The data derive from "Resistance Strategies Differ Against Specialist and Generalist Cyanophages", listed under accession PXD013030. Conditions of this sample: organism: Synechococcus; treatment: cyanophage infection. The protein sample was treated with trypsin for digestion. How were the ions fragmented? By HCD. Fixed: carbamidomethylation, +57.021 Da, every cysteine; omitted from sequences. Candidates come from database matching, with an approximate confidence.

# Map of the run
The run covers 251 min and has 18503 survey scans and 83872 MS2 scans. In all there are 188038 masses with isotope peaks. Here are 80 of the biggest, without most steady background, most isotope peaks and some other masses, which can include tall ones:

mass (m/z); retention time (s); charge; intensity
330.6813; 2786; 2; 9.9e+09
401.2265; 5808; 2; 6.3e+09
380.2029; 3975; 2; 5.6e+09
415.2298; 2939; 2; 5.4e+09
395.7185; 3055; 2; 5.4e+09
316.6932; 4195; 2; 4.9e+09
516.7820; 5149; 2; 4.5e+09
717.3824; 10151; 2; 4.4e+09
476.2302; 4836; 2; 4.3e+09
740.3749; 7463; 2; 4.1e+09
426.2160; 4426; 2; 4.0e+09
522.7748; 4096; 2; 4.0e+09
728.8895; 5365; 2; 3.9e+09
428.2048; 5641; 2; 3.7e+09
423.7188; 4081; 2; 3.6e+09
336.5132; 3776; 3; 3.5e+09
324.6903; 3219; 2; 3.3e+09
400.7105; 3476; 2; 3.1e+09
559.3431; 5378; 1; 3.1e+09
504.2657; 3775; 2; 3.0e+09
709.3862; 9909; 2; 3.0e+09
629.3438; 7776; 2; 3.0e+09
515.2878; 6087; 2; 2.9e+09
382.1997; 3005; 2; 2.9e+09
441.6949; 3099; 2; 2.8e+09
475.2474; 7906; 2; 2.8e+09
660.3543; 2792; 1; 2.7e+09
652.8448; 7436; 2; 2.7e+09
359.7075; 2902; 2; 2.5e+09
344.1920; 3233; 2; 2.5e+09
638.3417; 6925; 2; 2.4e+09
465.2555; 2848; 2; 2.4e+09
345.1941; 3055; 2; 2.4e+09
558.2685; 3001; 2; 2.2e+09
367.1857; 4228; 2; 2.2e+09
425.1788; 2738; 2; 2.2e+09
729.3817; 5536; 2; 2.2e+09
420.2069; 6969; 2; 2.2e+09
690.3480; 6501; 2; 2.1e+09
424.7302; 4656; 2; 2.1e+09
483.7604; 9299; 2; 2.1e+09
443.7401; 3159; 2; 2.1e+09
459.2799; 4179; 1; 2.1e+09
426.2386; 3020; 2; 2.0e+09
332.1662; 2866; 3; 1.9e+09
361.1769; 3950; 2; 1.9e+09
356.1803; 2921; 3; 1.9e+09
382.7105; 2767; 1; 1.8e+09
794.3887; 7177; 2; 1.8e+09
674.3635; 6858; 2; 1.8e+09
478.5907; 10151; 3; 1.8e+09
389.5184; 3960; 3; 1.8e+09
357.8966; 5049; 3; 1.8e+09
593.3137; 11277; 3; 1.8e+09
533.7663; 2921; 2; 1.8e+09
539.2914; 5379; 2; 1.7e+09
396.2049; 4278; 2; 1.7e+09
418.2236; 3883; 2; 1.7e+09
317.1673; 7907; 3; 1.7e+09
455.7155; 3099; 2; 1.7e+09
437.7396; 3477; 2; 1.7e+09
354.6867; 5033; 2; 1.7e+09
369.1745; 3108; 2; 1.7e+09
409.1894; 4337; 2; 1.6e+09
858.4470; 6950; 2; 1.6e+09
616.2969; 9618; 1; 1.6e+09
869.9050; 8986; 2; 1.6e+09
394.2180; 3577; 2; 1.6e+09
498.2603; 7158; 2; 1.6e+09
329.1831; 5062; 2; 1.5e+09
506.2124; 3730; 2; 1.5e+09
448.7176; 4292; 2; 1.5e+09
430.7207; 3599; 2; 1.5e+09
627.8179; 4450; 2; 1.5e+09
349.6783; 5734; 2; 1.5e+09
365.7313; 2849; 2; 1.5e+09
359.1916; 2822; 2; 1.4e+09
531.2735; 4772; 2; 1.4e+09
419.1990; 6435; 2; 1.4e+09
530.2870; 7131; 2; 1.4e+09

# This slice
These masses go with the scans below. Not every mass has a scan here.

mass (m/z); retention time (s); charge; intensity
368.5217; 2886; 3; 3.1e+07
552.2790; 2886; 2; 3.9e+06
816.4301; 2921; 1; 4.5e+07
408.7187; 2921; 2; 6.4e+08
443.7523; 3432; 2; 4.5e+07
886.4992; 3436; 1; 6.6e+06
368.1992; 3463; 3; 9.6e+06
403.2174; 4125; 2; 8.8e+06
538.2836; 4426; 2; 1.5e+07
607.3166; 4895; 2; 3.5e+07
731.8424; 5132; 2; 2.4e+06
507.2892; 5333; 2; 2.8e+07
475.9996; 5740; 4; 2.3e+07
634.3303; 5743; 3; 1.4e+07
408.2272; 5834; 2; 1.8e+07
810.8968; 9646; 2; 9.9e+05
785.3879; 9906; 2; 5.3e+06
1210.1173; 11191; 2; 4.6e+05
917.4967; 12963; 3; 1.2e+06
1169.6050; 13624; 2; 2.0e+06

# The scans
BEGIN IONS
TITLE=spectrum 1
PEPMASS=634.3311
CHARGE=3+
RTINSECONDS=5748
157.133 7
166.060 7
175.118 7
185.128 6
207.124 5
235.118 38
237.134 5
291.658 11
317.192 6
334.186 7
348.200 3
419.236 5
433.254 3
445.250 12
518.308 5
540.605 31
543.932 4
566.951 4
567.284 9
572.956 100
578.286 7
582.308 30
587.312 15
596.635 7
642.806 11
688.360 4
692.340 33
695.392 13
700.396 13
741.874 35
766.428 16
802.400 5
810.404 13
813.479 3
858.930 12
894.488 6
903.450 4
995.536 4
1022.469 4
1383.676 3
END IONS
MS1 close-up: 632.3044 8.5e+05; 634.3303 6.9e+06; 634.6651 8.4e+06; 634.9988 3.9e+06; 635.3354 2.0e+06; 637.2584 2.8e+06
Suggested sequence: LAPHVVECTQAIHQAAR - 0.99
Labelled peaks: 157.133 is a2, 175.118 is y1, 185.128 is b2, 207.124 is internal PH-CO, 235.118 is internal PH, 237.134 is internal HV, 291.658 is y5(2+), 317.192 is y3, 334.186 is internal PHV, 348.200 is y6(2+), 419.236 is b4, 433.254 is internal PHVV, 445.250 is y4, 518.308 is b5, 540.605 is y14(3+), 572.956 is y15(3+), 578.286 is y10(2+), 582.308 is y5, 596.635 is y16(3+), 642.806 is y11(2+), 692.340 is y12(2+), 695.392 is y6, 741.874 is y13(2+), 766.428 is y7, 810.404 is y14(2+), 858.930 is y15(2+), 894.488 is y8, 995.536 is y9, 1383.676 is y12

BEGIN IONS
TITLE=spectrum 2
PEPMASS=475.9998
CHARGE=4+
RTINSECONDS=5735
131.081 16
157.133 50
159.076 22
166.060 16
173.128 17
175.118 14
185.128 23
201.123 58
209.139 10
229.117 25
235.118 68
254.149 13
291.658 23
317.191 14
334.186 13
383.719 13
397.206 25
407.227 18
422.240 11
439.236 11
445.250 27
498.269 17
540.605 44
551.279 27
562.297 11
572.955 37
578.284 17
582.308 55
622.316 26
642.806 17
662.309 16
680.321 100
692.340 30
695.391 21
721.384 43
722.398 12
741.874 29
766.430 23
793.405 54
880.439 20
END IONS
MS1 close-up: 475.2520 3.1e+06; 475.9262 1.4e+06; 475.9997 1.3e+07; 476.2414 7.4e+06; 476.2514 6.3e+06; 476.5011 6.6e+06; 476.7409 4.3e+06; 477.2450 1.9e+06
Same neutral mass as scan 1, at another charge and at about the same time. Recurring here: scan 1's y6, y7, y10(2+), y11(2+), y12(2+), y13(2+), y14(3+) and y15(3+).
Suggested sequence: LAPHVVECTQAIHQAAR - 0.99
Labelled peaks: 157.133 is a2, 175.118 is y1, 185.128 is b2, 201.123 is internal VE-CO, 229.117 is internal VE, 235.118 is internal PH, 291.658 is y5(2+), 317.191 is y3, 334.186 is internal PHV, 383.719 is y7(2+), 439.236 is y8-NH3(2+), 445.250 is y4, 498.269 is y9(2+), 540.605 is y14(3+), 562.297 is internal PHVVE, 572.955 is y15(3+), 578.284 is y10(2+), 582.308 is y5, 642.806 is y11(2+), 692.340 is y12(2+), 695.391 is y6, 741.874 is y13(2+), 766.430 is y7

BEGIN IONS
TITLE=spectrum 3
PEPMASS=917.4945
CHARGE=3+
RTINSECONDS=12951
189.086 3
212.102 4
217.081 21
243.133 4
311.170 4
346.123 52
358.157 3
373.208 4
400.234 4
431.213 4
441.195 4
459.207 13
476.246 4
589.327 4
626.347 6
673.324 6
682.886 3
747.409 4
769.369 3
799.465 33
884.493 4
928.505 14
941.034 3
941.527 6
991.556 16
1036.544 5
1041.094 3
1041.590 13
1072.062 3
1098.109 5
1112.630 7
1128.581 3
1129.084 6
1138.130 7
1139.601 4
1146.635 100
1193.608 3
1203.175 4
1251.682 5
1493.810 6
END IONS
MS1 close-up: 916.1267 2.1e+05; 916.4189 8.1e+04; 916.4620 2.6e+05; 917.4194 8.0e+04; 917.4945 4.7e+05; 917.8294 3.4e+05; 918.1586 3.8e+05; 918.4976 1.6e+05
Suggested sequence: TDELPNVTLRPGMTLAIEPILNAGSK - 0.99
Labelled peaks: 189.086 is a2, 212.102 is internal PN, 217.081 is b2, 243.133 is internal EL, 311.170 is internal PNV, 346.123 is b3, 358.157 is internal DEL, 400.234 is y8(2+), 431.213 is a4, 441.195 is b4-H2O, 459.207 is b4, 476.246 is y5, 589.327 is y6, 769.369 is b7, 799.465 is y8, 884.493 is y17(2+), 928.505 is y9, 941.034 is y18(2+), 941.527 is y18(2+) M+1, 991.556 is y19(2+), 1041.094 is y20(2+), 1041.590 is y10, 1098.109 is y21(2+), 1112.630 is y11, 1139.601 is b10, 1146.635 is y22(2+), 1203.175 is y23(2+)

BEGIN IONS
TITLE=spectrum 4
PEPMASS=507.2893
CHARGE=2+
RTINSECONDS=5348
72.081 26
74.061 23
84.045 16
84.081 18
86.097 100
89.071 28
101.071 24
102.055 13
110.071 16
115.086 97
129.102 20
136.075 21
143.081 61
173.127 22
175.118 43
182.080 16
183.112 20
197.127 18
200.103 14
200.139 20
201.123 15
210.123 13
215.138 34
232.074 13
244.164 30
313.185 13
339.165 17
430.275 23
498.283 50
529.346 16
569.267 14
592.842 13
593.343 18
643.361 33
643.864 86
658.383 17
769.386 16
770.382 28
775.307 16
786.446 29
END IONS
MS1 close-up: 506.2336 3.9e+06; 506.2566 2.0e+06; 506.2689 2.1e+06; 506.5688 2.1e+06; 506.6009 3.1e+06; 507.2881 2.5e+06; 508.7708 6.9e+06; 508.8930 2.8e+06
Suggested sequence: QVQEVLAAR - 0.99
Labelled peaks: 72.081 is immonium V, 84.045 is immonium E-H2O, 86.097 is immonium L/I, 101.071 is a1, 102.055 is immonium E, 175.118 is y1, 200.139 is a2, 210.123 is b2-H2O, 339.165 is b3-NH3, 430.275 is y4, 498.283 is prec-H2O(2+), 529.346 is y5, 658.383 is y6, 786.446 is y7

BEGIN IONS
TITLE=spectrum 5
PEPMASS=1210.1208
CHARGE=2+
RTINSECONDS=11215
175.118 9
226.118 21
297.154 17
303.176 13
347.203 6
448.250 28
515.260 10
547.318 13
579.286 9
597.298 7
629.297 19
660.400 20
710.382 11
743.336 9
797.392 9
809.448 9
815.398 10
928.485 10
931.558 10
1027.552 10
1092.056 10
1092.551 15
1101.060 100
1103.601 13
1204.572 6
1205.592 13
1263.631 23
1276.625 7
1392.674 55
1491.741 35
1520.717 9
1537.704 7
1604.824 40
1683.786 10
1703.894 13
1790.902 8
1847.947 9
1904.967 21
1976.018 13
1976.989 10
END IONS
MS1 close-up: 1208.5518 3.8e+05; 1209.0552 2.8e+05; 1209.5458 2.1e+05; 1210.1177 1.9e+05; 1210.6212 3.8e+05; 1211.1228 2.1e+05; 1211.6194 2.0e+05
Suggested sequence: FAPQAGGSVLVECGDTAVLVTATR - 0.99
Labelled peaks: 175.118 is y1, 226.118 is internal PQ, 297.154 is internal APQ, 347.203 is y3, 448.250 is y4, 515.260 is b5, 547.318 is y5, 629.297 is b7, 660.400 is y6, 797.392 is b9-H2O, 815.398 is b9, 928.485 is b10, 931.558 is y9, 1027.552 is b11, 1092.056 is y22-H2O(2+), 1092.551 is y22-NH3(2+), 1101.060 is y22(2+), 1103.601 is y11, 1263.631 is y12, 1392.674 is y13, 1491.741 is y14, 1604.824 is y15, 1703.894 is y16, 1847.947 is y18, 1904.967 is y19, 1976.018 is y20

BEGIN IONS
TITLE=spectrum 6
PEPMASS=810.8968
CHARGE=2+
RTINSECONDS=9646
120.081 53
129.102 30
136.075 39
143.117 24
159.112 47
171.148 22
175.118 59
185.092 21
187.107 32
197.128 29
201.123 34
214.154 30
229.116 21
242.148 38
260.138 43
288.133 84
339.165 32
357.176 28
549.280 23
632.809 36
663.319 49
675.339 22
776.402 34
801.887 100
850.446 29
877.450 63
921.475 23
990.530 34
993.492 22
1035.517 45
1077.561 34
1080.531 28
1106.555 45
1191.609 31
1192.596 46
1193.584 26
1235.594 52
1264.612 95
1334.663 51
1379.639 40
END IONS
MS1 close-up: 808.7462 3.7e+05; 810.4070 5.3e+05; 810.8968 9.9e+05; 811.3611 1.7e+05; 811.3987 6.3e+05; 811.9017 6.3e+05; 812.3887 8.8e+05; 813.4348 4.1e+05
Suggested sequence: QLDPSSEESVVAGFR - 0.90
Labelled peaks: 120.081 is immonium F, 175.118 is y1, 214.154 is a2, 242.148 is b2, 339.165 is b3-H2O, 357.176 is b3, 632.809 is y12(2+), 801.887 is prec-H2O(2+), 993.492 is y9, 1080.531 is y10, 1264.612 is y12, 1379.639 is y13
Probable co-eluting peptide: SVGNANSLTINWTSR (2+), giving 187.107 is b2, 663.319 is y5, 776.402 is y6, 877.450 is y7, 990.530 is y8, 1077.561 is y9, 1191.609 is y10

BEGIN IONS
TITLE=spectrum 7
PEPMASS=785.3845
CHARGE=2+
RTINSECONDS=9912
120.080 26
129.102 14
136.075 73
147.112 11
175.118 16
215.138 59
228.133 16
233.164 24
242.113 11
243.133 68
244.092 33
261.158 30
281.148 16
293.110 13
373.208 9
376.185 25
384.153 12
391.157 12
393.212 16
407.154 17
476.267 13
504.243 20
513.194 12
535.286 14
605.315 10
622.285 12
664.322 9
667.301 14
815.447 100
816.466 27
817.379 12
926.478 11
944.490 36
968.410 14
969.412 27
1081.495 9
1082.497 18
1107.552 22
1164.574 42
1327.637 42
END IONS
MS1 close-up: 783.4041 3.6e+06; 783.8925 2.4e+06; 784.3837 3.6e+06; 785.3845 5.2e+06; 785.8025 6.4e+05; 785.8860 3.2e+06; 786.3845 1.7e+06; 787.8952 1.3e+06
Suggested sequence: LEYGYEPIESELK - 0.99
Labelled peaks: 129.102 is y1-H2O, 136.075 is immonium Y, 147.112 is y1, 215.138 is a2, 243.133 is b2, 293.110 is internal EY, 384.153 is internal YGY, 476.267 is y4, 513.194 is internal EYGY, 605.315 is y5, 664.322 is y11(2+), 815.447 is y7, 926.478 is y8-H2O, 944.490 is y8, 1107.552 is y9, 1164.574 is y10, 1327.637 is y11

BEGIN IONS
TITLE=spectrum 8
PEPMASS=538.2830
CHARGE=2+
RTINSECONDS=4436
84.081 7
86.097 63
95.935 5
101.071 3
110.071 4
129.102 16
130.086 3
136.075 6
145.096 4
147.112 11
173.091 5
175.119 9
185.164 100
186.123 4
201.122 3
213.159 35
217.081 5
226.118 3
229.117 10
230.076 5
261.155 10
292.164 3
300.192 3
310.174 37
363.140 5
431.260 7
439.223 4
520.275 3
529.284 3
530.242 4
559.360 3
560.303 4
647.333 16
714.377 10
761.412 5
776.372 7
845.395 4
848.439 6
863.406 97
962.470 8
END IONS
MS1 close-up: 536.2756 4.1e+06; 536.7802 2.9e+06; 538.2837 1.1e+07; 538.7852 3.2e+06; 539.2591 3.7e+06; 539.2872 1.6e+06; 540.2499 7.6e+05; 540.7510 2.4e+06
Suggested sequence: LVSESEGLNK - 0.99
Labelled peaks: 84.081 is immonium K-NH3, 86.097 is immonium L/I, 129.102 is y1-H2O, 130.086 is y1-NH3, 147.112 is y1, 185.164 is a2, 213.159 is b2, 217.081 is internal SE, 261.155 is y2, 300.192 is b3, 431.260 is y4, 560.303 is y5, 647.333 is y6, 776.372 is y7, 845.395 is y8-H2O, 863.406 is y8, 962.470 is y9

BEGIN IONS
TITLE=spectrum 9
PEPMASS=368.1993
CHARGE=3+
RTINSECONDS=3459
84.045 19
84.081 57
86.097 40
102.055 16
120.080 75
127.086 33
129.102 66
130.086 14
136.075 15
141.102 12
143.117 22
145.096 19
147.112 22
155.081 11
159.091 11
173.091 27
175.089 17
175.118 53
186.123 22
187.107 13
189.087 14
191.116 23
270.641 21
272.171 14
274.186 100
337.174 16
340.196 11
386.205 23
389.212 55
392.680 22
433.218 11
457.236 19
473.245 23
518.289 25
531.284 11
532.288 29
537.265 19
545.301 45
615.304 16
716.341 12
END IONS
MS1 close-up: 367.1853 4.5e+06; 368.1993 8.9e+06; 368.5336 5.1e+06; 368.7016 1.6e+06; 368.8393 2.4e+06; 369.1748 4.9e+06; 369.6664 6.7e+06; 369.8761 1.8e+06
Suggested sequence: KAADATGVDVR - 0.99
Labelled peaks: 84.081 is immonium K-NH3, 127.086 is b3-H2O(2+), 175.118 is y1, 270.641 is b6-H2O(2+), 274.186 is y2, 386.205 is b4, 389.212 is y3, 457.236 is b5, 545.301 is y5, 615.304 is b7

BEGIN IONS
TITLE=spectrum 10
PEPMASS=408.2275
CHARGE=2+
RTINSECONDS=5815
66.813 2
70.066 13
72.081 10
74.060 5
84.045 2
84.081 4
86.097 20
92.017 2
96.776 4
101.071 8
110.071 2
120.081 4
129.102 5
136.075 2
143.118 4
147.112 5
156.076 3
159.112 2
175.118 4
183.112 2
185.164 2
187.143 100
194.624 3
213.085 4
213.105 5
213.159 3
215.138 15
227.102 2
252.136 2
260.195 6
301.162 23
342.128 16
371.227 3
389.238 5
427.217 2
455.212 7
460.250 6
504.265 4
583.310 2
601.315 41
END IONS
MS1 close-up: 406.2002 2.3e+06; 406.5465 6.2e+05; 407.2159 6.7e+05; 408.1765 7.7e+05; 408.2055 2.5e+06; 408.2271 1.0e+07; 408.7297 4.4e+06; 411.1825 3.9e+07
Suggested sequence: TLPDELK - 0.99
Labelled peaks: 70.066 is immonium P, 74.060 is a1, 84.045 is immonium E-H2O, 84.081 is immonium K-NH3, 86.097 is immonium L/I, 129.102 is y1-H2O, 147.112 is y1, 187.143 is a2, 213.085 is internal PD, 215.138 is b2, 260.195 is y2, 301.162 is y5(2+), 342.128 is internal PDE, 371.227 is y3-H2O, 389.238 is y3, 427.217 is b4, 455.212 is internal LPDE, 504.265 is y4, 583.310 is y5-H2O, 601.315 is y5

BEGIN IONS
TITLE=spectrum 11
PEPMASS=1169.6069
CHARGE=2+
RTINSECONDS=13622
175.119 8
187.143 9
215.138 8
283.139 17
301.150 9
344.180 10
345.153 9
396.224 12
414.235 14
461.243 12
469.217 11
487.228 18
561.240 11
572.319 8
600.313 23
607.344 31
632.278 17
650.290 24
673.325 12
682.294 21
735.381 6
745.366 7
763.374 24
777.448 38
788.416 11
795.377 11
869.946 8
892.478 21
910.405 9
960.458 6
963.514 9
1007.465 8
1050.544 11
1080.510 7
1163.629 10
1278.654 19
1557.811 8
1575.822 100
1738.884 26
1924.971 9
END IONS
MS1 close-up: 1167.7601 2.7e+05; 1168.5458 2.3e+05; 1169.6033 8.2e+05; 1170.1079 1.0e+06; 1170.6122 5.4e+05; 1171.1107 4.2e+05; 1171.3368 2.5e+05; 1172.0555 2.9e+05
Suggested sequence: AAISAWYPTVDLSAN(deam)GLPSYLK - 0.90
Labelled peaks: 345.153 is internal SAW, 396.224 is b5-H2O, 414.235 is b5, 572.319 is a6, 600.313 is b6, 607.344 is y5, 735.381 is a7, 745.366 is b7-H2O, 763.374 is b7, 777.448 is y7, 788.416 is y15(2+), 869.946 is y16(2+), 892.478 is y8, 963.514 is y9, 1050.544 is y10, 1163.629 is y11, 1278.654 is y12, 1557.811 is y15-H2O, 1575.822 is y15, 1738.884 is y16, 1924.971 is y17

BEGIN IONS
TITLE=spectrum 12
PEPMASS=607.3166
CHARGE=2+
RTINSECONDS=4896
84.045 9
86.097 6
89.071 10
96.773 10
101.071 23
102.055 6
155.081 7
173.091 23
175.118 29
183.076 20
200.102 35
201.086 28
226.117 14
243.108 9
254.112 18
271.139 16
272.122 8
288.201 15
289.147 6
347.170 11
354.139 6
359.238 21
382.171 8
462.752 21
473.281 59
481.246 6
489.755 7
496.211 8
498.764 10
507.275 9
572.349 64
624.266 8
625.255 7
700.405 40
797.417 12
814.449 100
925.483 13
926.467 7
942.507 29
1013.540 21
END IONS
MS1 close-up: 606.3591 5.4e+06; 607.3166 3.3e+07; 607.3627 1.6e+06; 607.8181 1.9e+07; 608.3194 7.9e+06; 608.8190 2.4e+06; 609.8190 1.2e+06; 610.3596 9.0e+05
Suggested sequence: EAAQNQVNALR - 0.99
Labelled peaks: 84.045 is immonium E-H2O, 86.097 is immonium L/I, 101.071 is immonium Q, 102.055 is a1, 173.091 is a2, 175.118 is y1, 183.076 is b2-H2O, 200.102 is internal AQ, 201.086 is b2, 243.108 is internal QN, 254.112 is b3-H2O, 271.139 is internal AAQ, 272.122 is b3, 288.201 is y2, 359.238 is y3, 382.171 is b4-H2O, 473.281 is y4, 496.211 is b5-H2O, 498.764 is y9-NH3(2+), 507.275 is y9(2+), 572.349 is y5, 624.266 is b6-H2O, 625.255 is b6-NH3, 700.405 is y6, 797.417 is y7-NH3, 814.449 is y7, 925.483 is y8-NH3, 942.507 is y8, 1013.540 is y9

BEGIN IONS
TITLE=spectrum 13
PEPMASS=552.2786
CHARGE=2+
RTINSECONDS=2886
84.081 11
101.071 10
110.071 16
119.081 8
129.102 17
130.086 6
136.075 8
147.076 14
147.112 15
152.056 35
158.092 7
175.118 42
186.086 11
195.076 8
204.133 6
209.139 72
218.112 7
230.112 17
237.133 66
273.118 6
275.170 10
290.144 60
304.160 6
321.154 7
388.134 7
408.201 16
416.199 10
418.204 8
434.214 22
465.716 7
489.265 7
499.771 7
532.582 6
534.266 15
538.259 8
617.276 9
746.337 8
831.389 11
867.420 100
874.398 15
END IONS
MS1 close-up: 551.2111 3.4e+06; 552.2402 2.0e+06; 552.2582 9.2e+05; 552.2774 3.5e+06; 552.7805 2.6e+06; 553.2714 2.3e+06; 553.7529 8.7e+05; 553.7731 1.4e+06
Suggested sequence: HVPQAHAGMR - 0.90
Labelled peaks: 101.071 is immonium Q, 110.071 is immonium H, 158.092 is y1-NH3, 175.118 is y1, 209.139 is a2, 237.133 is b2, 408.201 is internal QAHA, 434.214 is y4, 867.420 is y8

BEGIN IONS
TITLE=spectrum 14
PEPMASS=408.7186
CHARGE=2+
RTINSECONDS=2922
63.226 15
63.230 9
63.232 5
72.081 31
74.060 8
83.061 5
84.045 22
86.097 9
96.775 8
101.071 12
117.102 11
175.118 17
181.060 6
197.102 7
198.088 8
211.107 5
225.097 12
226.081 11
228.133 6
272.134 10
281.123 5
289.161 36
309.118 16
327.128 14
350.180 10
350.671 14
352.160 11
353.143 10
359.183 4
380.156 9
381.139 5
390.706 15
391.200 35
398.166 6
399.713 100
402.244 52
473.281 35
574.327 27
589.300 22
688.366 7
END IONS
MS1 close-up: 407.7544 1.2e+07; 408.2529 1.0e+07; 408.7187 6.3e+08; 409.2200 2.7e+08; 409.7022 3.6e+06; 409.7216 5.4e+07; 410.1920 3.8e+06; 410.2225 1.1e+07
Suggested sequence: QNTAINR - 0.99
Labelled peaks: 74.060 is immonium T, 84.045 is immonium Q-NH3, 86.097 is immonium L/I, 101.071 is a1, 175.118 is y1, 225.097 is b2-H2O, 226.081 is b2-NH3, 228.133 is internal IN, 272.134 is y2-NH3, 289.161 is y2, 327.128 is b3-NH3, 398.166 is b4-NH3, 399.713 is prec-H2O(2+), 402.244 is y3, 473.281 is y4, 574.327 is y5, 688.366 is y6

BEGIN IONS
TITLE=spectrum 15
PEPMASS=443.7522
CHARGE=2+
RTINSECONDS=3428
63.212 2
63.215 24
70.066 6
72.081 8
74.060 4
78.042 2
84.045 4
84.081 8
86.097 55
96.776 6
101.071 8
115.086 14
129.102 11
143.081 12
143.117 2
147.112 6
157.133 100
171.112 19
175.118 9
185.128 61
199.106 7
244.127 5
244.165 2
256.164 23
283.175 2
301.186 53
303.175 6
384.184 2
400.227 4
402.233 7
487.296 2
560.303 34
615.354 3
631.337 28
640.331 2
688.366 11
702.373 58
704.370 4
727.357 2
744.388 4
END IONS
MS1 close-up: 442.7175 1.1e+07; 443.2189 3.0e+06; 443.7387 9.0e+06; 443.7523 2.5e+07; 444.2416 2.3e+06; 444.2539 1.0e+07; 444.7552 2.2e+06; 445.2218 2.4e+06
Suggested sequence: ALAAGTTPGK - 0.99
Labelled peaks: 70.066 is immonium P, 74.060 is immonium T, 84.081 is immonium K-NH3, 86.097 is immonium L/I, 115.086 is internal AA-CO, 129.102 is y1-H2O, 143.081 is internal AA, 147.112 is y1, 157.133 is a2, 171.112 is internal TP-CO, 185.128 is b2, 199.106 is internal TP, 256.164 is b3, 283.175 is y3-H2O, 301.186 is y3, 402.233 is y4, 560.303 is y6, 631.337 is y7, 702.373 is y8

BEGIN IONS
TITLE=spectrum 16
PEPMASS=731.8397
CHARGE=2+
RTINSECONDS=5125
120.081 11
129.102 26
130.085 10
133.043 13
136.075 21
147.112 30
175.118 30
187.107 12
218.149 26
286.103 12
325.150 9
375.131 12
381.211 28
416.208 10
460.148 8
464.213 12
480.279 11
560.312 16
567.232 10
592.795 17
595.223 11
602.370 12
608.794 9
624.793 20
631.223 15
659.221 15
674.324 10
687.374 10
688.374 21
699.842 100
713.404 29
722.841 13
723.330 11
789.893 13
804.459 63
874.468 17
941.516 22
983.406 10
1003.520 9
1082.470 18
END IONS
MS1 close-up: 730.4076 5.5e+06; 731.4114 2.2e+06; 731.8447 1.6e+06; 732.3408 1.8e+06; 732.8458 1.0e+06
Suggested sequence: DVCM(ox)HPVQVYAK - 0.99
Labelled peaks: 129.102 is y1-H2O, 130.085 is y1-NH3, 133.043 is immonium C(cam), 136.075 is immonium Y, 147.112 is y1, 187.107 is a2, 218.149 is y2, 375.131 is b3, 381.211 is y3, 480.279 is y4, 592.795 is y10-CH4SO(2+), 595.223 is b5-CH4SO, 624.793 is y10(2+), 659.221 is b5, 674.324 is y11(2+), 699.842 is prec-CH4SO(2+), 722.841 is prec-H2O(2+), 723.330 is prec-NH3(2+), 804.459 is y7, 941.516 is y8, 983.406 is b8, 1082.470 is b9

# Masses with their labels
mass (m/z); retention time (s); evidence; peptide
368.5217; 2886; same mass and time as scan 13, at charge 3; HVPQAHAGMR
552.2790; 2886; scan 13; HVPQAHAGMR
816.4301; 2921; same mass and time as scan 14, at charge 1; QNTAINR
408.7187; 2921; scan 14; QNTAINR
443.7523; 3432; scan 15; ALAAGTTPGK
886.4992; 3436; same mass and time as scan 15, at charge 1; ALAAGTTPGK
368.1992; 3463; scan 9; KAADATGVDVR
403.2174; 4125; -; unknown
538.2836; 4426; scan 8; LVSESEGLNK
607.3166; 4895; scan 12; EAAQNQVNALR
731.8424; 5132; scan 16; DVCM(ox)HPVQVYAK
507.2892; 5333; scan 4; QVQEVLAAR
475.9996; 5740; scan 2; LAPHVVECTQAIHQAAR
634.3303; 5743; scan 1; LAPHVVECTQAIHQAAR
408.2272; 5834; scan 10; TLPDELK
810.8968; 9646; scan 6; QLDPSSEESVVAGFR
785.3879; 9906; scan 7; LEYGYEPIESELK
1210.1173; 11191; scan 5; FAPQAGGSVLVECGDTAVLVTATR
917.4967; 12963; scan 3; TDELPNVTLRPGMTLAIEPILNAGSK
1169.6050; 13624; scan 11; AAISAWYPTVDLSAN(deam)GLPSYLK